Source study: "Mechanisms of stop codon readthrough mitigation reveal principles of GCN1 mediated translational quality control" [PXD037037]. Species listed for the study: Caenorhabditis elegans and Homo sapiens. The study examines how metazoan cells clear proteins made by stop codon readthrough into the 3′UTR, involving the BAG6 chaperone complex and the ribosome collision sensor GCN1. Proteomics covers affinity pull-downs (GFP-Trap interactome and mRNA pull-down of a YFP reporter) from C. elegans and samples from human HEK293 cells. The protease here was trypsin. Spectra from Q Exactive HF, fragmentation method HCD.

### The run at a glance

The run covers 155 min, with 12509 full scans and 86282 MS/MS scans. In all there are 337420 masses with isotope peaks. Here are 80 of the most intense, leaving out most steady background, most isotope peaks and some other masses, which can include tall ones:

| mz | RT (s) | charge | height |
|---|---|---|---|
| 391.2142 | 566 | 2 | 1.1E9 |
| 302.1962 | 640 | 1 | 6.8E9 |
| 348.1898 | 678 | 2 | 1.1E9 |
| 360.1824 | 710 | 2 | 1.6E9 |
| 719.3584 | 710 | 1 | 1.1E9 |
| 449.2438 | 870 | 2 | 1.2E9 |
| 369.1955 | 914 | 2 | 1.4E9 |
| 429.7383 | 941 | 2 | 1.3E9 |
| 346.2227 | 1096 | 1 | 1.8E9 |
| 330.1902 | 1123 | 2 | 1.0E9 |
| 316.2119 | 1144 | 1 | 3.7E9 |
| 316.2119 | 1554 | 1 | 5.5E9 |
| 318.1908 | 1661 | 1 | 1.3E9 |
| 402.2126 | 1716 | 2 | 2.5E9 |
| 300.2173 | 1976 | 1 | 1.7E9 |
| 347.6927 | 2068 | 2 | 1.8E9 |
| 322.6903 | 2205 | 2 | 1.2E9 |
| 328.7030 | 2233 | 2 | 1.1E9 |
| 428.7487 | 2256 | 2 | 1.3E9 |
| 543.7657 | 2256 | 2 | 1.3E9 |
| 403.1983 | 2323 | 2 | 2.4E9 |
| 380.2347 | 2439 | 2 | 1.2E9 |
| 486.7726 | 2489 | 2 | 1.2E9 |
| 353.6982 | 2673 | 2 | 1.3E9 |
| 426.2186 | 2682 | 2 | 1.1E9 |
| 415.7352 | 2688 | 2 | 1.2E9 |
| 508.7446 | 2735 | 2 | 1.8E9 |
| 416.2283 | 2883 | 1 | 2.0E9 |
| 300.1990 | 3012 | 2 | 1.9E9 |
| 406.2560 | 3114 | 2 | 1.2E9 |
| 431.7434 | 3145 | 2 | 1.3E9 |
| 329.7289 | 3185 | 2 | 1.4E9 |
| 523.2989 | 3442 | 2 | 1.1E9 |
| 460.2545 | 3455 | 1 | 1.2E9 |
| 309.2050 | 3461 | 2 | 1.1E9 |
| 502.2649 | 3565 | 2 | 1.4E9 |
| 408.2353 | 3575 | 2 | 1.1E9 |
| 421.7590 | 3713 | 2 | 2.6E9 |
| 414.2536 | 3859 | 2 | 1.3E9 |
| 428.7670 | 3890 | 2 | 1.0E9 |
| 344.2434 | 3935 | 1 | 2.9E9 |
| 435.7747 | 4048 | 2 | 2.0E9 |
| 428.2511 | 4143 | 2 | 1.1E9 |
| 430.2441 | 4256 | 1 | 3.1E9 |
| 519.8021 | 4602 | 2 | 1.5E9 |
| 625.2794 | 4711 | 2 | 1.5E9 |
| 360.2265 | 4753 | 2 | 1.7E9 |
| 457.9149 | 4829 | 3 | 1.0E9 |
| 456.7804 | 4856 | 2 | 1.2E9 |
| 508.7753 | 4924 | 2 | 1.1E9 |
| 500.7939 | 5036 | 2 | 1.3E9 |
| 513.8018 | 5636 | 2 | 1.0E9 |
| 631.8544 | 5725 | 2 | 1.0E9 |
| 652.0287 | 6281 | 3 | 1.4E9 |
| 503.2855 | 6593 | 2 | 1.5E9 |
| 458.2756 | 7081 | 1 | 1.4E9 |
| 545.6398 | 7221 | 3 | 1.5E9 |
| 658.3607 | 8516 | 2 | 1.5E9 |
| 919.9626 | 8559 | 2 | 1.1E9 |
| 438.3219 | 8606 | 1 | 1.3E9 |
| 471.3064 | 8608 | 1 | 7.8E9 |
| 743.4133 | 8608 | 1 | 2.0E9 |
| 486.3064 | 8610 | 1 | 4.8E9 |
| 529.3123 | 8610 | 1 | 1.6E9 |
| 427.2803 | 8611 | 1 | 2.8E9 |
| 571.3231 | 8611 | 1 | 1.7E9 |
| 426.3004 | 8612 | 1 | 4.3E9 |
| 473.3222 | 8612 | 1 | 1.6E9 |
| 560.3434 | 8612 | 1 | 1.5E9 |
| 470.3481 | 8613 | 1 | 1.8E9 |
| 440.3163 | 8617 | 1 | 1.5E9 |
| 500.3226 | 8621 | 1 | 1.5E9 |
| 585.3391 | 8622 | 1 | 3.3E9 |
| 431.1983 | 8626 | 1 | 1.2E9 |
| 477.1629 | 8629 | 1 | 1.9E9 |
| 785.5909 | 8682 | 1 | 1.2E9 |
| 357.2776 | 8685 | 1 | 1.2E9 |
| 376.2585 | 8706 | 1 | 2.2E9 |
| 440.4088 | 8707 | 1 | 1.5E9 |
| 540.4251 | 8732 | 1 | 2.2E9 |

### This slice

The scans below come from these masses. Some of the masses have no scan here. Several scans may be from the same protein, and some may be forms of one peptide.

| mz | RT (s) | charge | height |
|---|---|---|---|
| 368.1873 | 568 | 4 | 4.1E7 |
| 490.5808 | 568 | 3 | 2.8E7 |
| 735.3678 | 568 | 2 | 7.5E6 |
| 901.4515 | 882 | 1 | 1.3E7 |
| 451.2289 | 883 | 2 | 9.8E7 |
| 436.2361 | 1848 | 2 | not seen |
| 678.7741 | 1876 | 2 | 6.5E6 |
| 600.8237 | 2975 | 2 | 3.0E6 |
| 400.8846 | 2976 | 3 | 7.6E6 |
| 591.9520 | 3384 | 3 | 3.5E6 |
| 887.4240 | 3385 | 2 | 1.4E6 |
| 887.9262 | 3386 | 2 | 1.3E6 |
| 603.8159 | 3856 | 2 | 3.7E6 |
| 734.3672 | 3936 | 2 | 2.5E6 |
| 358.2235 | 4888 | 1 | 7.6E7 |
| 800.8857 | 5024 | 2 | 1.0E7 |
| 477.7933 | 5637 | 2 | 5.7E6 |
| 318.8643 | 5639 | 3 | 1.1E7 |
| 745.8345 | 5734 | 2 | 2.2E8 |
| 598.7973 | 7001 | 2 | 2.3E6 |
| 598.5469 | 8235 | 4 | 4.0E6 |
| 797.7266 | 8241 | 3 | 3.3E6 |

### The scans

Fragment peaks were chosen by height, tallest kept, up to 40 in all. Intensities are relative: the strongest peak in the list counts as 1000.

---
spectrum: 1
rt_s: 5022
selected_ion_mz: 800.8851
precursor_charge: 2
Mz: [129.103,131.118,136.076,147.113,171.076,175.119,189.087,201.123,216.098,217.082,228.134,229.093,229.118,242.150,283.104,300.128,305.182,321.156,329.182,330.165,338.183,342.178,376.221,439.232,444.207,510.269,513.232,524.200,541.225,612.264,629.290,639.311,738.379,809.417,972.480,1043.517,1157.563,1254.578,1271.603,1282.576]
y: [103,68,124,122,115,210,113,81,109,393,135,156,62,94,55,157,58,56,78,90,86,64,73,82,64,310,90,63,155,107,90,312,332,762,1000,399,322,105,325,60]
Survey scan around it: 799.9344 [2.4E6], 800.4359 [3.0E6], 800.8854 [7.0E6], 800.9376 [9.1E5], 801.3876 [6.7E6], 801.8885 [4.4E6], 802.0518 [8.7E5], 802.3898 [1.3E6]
Best hit: TDINNAYAVEATYR [high, 99%]
From: DUF19 domain-containing protein (nspg-9, O17954)
Assignments:
175.119  y1+
338.183  y2+
439.232  y3+
510.269  y4+
639.311  y5+
738.379  y6+
809.417  y7+
972.480  y8+
1043.517  y9+
1157.563  y10+
1271.603  y11+
217.082  b2+
330.165  b3+
444.207  b4+
629.290  b6+
321.156  y2-NH3+
1254.578  y11-NH3+
541.225  b5-NH3+
612.264  b6-NH3+
189.087  a2+
201.123  internal DI-CO
228.134  internal IN
229.093  internal NN
229.118  internal DI
300.128  internal NNA
342.178  internal INN
136.076  immonium Y

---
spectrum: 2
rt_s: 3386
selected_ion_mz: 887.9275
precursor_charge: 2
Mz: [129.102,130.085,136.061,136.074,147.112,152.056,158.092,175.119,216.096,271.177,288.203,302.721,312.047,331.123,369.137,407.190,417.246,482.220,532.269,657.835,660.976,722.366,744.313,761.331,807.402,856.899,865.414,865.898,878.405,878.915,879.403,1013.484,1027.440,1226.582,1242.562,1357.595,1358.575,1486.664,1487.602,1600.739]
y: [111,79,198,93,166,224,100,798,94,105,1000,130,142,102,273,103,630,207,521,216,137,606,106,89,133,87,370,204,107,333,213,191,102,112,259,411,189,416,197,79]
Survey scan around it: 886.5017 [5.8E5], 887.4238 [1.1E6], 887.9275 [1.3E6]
Best hit: TNDEANVIRNDDEIR picked at isotope +1 [high, 99%]
From: DNA-directed RNA polymerase II subunit RPB7 (rpb-7, Q9N3C9)
Assignments:
175.119  y1+
288.203  y2+
417.246  y3+
532.269  y4+
761.331  y6+
657.835  y11++
722.366  y12++
216.096  b2+
331.123  b3+
744.313  b7+
1013.484  b9+
1242.562  b11+
1357.595  b12+
1486.664  b13+
158.092  y1-NH3+
271.177  y2-NH3+
1226.582  y10-NH3+
878.405  parent-H2O++
878.915  parent-NH3++

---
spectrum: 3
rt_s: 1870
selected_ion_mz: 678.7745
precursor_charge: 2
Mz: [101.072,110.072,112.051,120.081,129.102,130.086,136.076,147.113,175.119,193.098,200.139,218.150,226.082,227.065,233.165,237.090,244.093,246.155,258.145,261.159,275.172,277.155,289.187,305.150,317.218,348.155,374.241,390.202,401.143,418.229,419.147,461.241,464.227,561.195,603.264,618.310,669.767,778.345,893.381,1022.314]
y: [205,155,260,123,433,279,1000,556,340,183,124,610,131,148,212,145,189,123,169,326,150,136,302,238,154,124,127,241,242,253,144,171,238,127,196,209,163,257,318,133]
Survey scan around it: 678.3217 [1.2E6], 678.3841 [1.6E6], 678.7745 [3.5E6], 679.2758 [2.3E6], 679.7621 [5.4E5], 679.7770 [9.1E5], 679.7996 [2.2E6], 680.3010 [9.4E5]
Best hit: QDGYDC[+57.0215]GDEVAK [high, 99%]
From: MOSC domain-containing protein (CELE_F22B8.7, O45394)
Assignments:
147.113  y1+
218.150  y2+
317.218  y3+
618.310  y6+
778.345  y7+
244.093  b2+
129.102  y1-H2O+
130.086  y1-NH3+
200.139  y2-H2O+
226.082  b2-H2O+
227.065  b2-NH3+
561.195  b5-H2O+
1022.314  b9-H2O+
101.072  a1+
669.767  parent-H2O++
136.076  immonium Y

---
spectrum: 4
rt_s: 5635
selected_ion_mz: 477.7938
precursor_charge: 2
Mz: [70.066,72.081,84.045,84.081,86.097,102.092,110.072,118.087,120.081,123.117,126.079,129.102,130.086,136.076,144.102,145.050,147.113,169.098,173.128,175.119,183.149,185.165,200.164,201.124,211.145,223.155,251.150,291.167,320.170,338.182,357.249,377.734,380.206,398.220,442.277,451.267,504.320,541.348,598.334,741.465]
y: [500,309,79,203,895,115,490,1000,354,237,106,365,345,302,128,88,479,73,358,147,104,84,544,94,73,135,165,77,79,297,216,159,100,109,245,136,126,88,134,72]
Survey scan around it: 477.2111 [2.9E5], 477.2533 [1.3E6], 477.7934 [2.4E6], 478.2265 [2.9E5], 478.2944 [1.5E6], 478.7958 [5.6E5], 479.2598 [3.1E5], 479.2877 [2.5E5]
Best hit: SLHIFPIK [high, 99%]
From: MOSC domain-containing protein (CELE_F22B8.7, O45394)
Assignments:
147.113  y1+
357.249  y3+
504.320  y4+
377.734  y6++
201.124  b2+
338.182  b3+
451.267  b4+
598.334  b5+
129.102  y1-H2O+
130.086  y1-NH3+
320.170  b3-H2O+
173.128  a2+
183.149  internal PI-CO
211.145  internal PI
223.155  internal LH-CO
251.150  internal LH
398.220  internal HIF
70.066  immonium P
84.081  immonium K-NH3
86.097  immonium L/I
110.072  immonium H
120.081  immonium F

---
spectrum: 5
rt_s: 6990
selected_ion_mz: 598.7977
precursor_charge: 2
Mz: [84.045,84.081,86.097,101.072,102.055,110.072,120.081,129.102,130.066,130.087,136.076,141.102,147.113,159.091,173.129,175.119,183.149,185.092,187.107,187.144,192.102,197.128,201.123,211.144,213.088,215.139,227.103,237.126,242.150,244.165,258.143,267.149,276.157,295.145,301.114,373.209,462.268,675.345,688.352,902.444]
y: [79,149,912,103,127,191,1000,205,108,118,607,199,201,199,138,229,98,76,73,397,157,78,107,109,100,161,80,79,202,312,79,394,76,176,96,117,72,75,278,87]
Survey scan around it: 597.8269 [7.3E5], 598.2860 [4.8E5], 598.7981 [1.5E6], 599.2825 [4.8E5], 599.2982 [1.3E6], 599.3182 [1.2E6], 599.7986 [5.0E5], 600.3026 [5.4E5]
Best hit: FFVDPLSDEK [fairly high, 90%]
From: NUC153 domain-containing protein (CELE_K07F5.14, Q21298)
Assignments:
147.113  y1+
276.157  y2+
688.352  y6+
902.444  y8+
295.145  b2+
129.102  y1-H2O+
130.087  y1-NH3+
258.143  y2-H2O+
267.149  a2+
173.129  internal LS-CO
183.149  internal PL-CO
185.092  internal DP-CO
201.123  internal LS
211.144  internal PL
213.088  internal DP
84.045  immonium E-H2O
84.081  immonium K-NH3
86.097  immonium L/I
102.055  immonium E
120.081  immonium F

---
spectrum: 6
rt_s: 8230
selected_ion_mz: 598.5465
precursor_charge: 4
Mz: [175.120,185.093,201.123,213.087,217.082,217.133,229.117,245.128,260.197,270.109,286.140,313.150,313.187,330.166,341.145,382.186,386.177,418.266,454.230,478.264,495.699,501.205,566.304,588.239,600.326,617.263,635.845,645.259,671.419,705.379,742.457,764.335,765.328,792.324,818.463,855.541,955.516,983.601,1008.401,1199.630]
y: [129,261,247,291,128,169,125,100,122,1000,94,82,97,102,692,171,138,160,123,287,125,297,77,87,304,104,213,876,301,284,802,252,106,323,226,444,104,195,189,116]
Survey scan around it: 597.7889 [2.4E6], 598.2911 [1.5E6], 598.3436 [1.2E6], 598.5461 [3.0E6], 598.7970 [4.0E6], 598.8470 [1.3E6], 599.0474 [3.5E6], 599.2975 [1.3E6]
Best hit: RNDDSGFTDLAPFHIATDASLK [high, 99%]
From: MOSC domain-containing protein (CELE_F22B8.7, O45394)
Assignments:
260.197  y2+
418.266  y4+
705.379  y7+
818.463  y8+
955.516  y9+
478.264  y9++
1199.630  y11+
600.326  y11++
635.845  y12++
386.177  b3+
501.205  b4+
588.239  b5+
645.259  b6+
792.324  b7+
1008.401  b9+
201.123  y4-NH3++
495.699  b9-H2O++
617.263  a6+
764.335  a7+
217.082  internal TD
217.133  internal PF-CO
229.117  internal DL
245.128  internal PF
330.166  internal TDL
382.186  internal PFH
566.304  internal PFHIA

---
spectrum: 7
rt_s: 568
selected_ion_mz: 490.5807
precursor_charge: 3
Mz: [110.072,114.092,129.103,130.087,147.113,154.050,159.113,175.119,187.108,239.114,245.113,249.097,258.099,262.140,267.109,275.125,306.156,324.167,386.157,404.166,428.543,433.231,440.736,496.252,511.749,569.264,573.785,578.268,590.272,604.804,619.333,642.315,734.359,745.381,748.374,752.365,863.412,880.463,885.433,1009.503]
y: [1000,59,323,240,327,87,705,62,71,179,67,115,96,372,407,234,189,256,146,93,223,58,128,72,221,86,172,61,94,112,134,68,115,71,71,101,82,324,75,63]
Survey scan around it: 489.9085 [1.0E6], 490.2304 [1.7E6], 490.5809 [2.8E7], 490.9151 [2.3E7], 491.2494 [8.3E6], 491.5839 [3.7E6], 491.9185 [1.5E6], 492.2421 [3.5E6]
Best hit: SVHHEPHRLDDK [high, 99%]
From: Transmembrane protein (CELE_W05F2.3, Q9TYT8)
Assignments:
147.113  y1+
262.140  y2+
880.463  y7+
440.736  y7++
1009.503  y8+
573.785  y9++
642.315  y10++
428.543  y10+++
187.108  b2+
324.167  b3+
590.272  b5+
604.804  b10++
129.103  y1-H2O+
130.087  y1-NH3+
245.113  y2-NH3+
496.252  y8-H2O++
306.156  b3-H2O+
159.113  a2+
239.114  internal HE-CO
249.097  internal HE-H2O
267.109  internal HE
275.125  internal HH
386.157  internal HHE-H2O
404.166  internal HHE
619.333  internal PHRLD
734.359  internal PHRLDD
110.072  immonium H

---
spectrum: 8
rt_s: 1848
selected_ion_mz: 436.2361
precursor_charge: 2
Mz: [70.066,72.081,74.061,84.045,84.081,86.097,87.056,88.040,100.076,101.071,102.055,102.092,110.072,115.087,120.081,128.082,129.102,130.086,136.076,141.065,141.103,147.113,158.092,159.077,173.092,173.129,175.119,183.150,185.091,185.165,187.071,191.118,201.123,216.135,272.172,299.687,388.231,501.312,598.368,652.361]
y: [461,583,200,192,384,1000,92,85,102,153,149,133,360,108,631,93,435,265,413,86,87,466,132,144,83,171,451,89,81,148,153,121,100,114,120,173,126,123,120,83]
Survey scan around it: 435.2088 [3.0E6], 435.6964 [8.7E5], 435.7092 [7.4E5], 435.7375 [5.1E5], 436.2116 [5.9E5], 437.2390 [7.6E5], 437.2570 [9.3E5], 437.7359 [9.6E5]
Best hit: ADSPLVNR [high, 98%]
From: Sphingomyelin phosphodiesterase 4 (CELE_R05D11.9, Q95ZR2)
Assignments:
175.119  y1+
388.231  y3+
501.312  y4+
598.368  y5+
299.687  y5++
187.071  b2+
158.092  y1-NH3+
159.077  a2+
70.066  immonium P
72.081  immonium V
86.097  immonium L/I
87.056  immonium N
88.040  immonium D

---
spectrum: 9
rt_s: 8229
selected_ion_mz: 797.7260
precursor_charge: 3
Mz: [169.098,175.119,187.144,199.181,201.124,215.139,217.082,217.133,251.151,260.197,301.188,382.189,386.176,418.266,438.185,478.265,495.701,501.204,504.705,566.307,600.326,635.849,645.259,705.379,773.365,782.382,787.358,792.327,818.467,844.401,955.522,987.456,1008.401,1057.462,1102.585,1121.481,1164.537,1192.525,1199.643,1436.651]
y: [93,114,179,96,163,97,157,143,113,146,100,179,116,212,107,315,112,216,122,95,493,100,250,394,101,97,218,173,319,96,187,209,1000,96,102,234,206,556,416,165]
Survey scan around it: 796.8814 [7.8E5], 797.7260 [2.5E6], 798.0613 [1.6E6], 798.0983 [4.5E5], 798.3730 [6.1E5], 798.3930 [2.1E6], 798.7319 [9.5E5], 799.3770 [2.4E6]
The same neutral mass as scan 6, at another charge and at about the same time. Recurring here: that scan's y4+, y7+, y8+, y9+, y9++, y11+, y11++ and y12++.
Best hit: RNDDSGFTDLAPFHIATDASLK [high, 99%]
From: MOSC domain-containing protein (CELE_F22B8.7, O45394)
Assignments:
260.197  y2+
418.266  y4+
705.379  y7+
818.467  y8+
955.522  y9+
478.265  y9++
1102.585  y10+
1199.643  y11+
600.326  y11++
635.849  y12++
386.176  b3+
501.204  b4+
645.259  b6+
792.327  b7+
1008.401  b9+
504.705  b9++
1121.481  b10+
1192.525  b11+
1436.651  b13+
787.358  b14++
987.456  b18++
201.124  y4-NH3++
438.185  b8-H2O++
495.701  b9-H2O++
1164.537  a11+
169.098  internal AP
217.082  internal TD
251.151  internal HI
382.189  internal PFH
566.307  internal PFHIA

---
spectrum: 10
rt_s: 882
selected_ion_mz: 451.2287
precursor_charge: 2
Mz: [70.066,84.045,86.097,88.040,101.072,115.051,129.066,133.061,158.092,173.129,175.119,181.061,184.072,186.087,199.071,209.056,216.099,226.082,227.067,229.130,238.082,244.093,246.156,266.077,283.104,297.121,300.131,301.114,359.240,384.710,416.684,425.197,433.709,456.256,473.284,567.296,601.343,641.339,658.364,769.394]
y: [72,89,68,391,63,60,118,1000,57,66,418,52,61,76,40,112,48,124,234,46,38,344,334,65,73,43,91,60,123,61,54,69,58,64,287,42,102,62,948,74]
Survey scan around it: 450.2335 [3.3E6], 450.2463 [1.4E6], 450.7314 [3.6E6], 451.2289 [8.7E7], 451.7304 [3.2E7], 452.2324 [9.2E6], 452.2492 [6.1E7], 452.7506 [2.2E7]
Best hit: DQGQNLAR [high, 99%]
From: Ras-related protein Rap-1 (rap-1, Q18246)
Assignments:
175.119  y1+
246.156  y2+
359.240  y3+
473.284  y4+
601.343  y5+
658.364  y6+
244.093  b2+
301.114  b3+
158.092  y1-NH3+
229.130  y2-NH3+
456.256  y4-NH3+
641.339  y6-NH3+
769.394  y7-NH3+
226.082  b2-H2O+
227.067  b2-NH3+
283.104  b3-H2O+
88.040  a1+
216.099  a2+
186.087  internal QG
300.131  internal GQN
84.045  immonium Q-NH3
86.097  immonium L/I
101.072  immonium Q

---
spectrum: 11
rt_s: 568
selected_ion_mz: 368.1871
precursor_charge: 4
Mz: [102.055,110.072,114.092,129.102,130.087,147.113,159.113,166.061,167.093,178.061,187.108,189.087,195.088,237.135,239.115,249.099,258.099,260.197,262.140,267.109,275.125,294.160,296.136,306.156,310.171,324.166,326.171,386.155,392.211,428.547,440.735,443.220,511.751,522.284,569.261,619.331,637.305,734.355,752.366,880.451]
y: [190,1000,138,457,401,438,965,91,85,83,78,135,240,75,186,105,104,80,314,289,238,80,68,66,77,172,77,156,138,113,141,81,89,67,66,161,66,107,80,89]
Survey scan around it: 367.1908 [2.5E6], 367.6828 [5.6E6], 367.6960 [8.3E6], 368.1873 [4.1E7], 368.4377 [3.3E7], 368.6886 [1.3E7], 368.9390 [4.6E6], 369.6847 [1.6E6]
The same neutral mass as scan 7, at another charge and at about the same time. The peaks in common include scan 7's b2+, b3+, y1+, y2+, y7++ and y10+++.
Best hit: SVHHEPHRLDDK [high, 99%]
From: Transmembrane protein (CELE_W05F2.3, Q9TYT8)
Assignments:
147.113  y1+
262.140  y2+
189.087  y3++
392.211  y6++
440.735  y7++
294.160  y7+++
428.547  y10+++
187.108  b2+
324.166  b3+
129.102  y1-H2O+
130.087  y1-NH3+
306.156  b3-H2O+
443.220  b4-H2O+
159.113  a2+
237.135  internal VH
239.115  internal HE-CO
249.099  internal HE-H2O
267.109  internal HE
275.125  internal HH
619.331  internal PHRLD
734.355  internal PHRLDD
102.055  immonium E
110.072  immonium H

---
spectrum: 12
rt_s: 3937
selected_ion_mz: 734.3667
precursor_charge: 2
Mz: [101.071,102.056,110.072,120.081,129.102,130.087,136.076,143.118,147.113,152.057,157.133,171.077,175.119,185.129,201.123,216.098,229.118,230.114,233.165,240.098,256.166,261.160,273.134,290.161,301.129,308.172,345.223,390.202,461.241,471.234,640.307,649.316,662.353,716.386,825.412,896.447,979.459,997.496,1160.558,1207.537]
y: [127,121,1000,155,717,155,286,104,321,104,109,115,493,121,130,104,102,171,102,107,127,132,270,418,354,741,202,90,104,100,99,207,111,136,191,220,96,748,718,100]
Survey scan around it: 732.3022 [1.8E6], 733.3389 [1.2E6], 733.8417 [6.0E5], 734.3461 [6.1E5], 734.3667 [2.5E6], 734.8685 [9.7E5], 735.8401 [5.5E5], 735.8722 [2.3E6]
Best hit: GIHYTAYTSEGLR [high, 99%]
From: D-aspartate oxidase 3 (ddo-3, O01739)
Assignments:
175.119  y1+
345.223  y3+
662.353  y6+
825.412  y7+
896.447  y8+
997.496  y9+
1160.558  y10+
649.316  y11++
308.172  b3+
471.234  b4+
640.307  y11-H2O++
290.161  b3-H2O+
143.118  a2+
273.134  internal HY-CO
301.129  internal HY
102.056  immonium E
110.072  immonium H
136.076  immonium Y

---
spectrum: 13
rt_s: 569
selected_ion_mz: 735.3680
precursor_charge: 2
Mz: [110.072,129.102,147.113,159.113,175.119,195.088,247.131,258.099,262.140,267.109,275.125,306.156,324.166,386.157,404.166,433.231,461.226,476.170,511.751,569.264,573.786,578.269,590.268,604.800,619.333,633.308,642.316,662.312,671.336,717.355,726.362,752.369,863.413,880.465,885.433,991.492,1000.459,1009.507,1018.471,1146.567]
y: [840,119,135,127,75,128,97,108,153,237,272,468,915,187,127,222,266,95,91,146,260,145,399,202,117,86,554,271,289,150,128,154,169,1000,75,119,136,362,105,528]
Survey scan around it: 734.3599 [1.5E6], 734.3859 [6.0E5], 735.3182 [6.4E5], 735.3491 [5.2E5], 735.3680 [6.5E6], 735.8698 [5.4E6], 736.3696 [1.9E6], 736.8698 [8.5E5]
The same neutral mass as scan 7, in a different charge state and at about the same time. The peaks in common include scan 7's b5+, b10++, y1+, y2+, y7+, y8+, y9++ and y10++.
Best hit: SVHHEPHRLDDK [high, 99%]
From: Transmembrane protein (CELE_W05F2.3, Q9TYT8)
Assignments:
147.113  y1+
262.140  y2+
880.465  y7+
1009.507  y8+
1146.567  y9+
573.786  y9++
642.316  y10++
324.166  b3+
461.226  b4+
590.268  b5+
604.800  b10++
662.312  b11++
129.102  y1-H2O+
991.492  y8-H2O+
633.308  y10-H2O++
306.156  b3-H2O+
159.113  a2+
433.231  a4+
726.362  parent-H2O++
247.131  internal HH-CO
267.109  internal HE
275.125  internal HH
386.157  internal HHE-H2O
404.166  internal HHE
619.333  internal PHRLD
110.072  immonium H

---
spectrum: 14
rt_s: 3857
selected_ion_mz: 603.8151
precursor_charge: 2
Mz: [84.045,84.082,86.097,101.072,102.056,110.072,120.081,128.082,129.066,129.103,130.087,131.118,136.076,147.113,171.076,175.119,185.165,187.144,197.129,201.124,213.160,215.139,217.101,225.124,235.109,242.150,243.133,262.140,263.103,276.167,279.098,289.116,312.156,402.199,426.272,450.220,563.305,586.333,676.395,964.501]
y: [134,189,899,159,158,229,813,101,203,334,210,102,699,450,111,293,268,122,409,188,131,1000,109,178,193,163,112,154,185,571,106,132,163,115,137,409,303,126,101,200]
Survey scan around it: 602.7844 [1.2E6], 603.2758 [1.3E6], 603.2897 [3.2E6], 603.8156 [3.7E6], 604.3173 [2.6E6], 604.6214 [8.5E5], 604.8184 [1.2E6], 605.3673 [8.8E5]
Best hit: EISSNIISTDK [high, 99%]
From: Sphingomyelin phosphodiesterase 4 (CELE_R05D11.9, Q95ZR2)
Assignments:
147.113  y1+
262.140  y2+
450.220  y4+
563.305  y5+
676.395  y6+
964.501  y9+
243.133  b2+
129.103  y1-H2O+
130.087  y1-NH3+
225.124  b2-H2O+
312.156  b3-H2O+
102.056  a1+
215.139  a2+
201.124  internal IS
289.116  internal SSN
402.199  internal ISSN
84.045  immonium E-H2O
84.082  immonium K-NH3
86.097  immonium L/I

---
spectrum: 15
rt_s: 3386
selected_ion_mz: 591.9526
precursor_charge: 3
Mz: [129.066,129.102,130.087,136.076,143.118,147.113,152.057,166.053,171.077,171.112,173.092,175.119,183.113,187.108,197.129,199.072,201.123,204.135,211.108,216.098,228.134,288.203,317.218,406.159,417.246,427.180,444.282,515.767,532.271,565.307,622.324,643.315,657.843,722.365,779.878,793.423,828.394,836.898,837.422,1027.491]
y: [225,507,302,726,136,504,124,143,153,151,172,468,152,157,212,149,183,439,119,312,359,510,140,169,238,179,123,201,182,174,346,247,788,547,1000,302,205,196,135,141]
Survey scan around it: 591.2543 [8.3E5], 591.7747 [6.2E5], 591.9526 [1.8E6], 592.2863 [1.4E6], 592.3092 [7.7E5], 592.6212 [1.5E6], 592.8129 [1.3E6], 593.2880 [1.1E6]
Best hit: TNDEANVIRNDDEIR [high, 99%]
From: DNA-directed RNA polymerase II subunit RPB7 (rpb-7, Q9N3C9)
Assignments:
175.119  y1+
288.203  y2+
417.246  y3+
532.271  y4+
515.767  y8++
565.307  y9++
622.324  y10++
657.843  y11++
722.365  y12++
779.878  y13++
836.898  y14++
216.098  b2+
199.072  b2-NH3+

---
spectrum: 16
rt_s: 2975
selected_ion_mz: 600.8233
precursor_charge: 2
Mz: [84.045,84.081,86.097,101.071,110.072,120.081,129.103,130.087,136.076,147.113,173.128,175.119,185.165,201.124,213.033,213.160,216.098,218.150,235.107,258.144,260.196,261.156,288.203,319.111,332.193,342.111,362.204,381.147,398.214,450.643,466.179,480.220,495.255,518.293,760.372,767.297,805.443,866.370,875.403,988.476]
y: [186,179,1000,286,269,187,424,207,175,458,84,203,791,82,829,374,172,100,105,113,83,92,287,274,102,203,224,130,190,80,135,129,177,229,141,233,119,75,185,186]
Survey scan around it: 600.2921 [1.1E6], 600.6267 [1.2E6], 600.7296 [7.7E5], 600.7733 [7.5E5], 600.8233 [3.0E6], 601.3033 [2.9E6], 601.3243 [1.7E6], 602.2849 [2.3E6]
Best hit: LVIDYAQHNK [high, 99%]
From: Vacuolar protein-sorting-associated protein 25 (vps-25, Q9U354)
Assignments:
147.113  y1+
261.156  y2+
398.214  y3+
760.372  y6+
875.403  y7+
988.476  y8+
213.160  b2+
129.103  y1-H2O+
130.087  y1-NH3+
185.165  a2+
235.107  internal YA
84.045  immonium Q-NH3
84.081  immonium K-NH3
86.097  immonium L/I
101.071  immonium Q
110.072  immonium H
136.076  immonium Y

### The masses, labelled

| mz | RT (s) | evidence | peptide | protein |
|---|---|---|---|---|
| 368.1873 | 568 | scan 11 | SVHHEPHRLDDK | Transmembrane protein (Q9TYT8) |
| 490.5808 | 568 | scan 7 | SVHHEPHRLDDK | Transmembrane protein (Q9TYT8) |
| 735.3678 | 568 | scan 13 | SVHHEPHRLDDK | Transmembrane protein (Q9TYT8) |
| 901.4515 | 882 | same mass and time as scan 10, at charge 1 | DQGQNLAR | rap-1 |
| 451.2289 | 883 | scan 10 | DQGQNLAR | rap-1 |
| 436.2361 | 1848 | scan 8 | ADSPLVNR | Sphingomyelin phosphodiesterase 4 (Q95ZR2) |
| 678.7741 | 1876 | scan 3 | QDGYDC[+57.0215]GDEVAK | MOSC domain-containing protein (O45394) |
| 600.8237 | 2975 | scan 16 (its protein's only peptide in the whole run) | LVIDYAQHNK | vps-25 (rests on one peptide) |
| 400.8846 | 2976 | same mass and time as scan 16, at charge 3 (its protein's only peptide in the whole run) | LVIDYAQHNK | vps-25 (rests on one peptide) |
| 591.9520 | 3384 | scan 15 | TNDEANVIRNDDEIR | rpb-7 |
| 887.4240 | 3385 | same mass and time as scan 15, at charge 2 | TNDEANVIRNDDEIR | rpb-7 |
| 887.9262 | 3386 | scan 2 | TNDEANVIRNDDEIR picked at isotope +1 | rpb-7 |
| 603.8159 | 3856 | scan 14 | EISSNIISTDK | Sphingomyelin phosphodiesterase 4 (Q95ZR2) |
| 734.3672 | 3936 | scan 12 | GIHYTAYTSEGLR | ddo-3 |
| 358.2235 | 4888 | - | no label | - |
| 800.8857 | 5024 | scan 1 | TDINNAYAVEATYR | nspg-9 |
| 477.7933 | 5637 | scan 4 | SLHIFPIK | MOSC domain-containing protein (O45394) |
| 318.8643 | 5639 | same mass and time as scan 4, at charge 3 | SLHIFPIK | MOSC domain-containing protein (O45394) |
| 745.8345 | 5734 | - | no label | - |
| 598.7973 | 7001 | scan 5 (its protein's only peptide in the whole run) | FFVDPLSDEK | NUC153 domain-containing protein (Q21298) (rests on one peptide) |
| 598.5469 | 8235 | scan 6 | RNDDSGFTDLAPFHIATDASLK | MOSC domain-containing protein (O45394) |
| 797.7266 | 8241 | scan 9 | RNDDSGFTDLAPFHIATDASLK | MOSC domain-containing protein (O45394) |

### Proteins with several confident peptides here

- Scans 3, 4, 6 and 9: 3 peptides of MOSC domain-containing protein (CELE_F22B8.7, O45394). These scans cover residues 47-54, 146-157 and 197-218 of its 339 residues.
- Scans 8 and 14: 2 peptides of Sphingomyelin phosphodiesterase 4 (CELE_R05D11.9, Q95ZR2). These scans cover residues 23-33 and 164-171 of its 640 residues.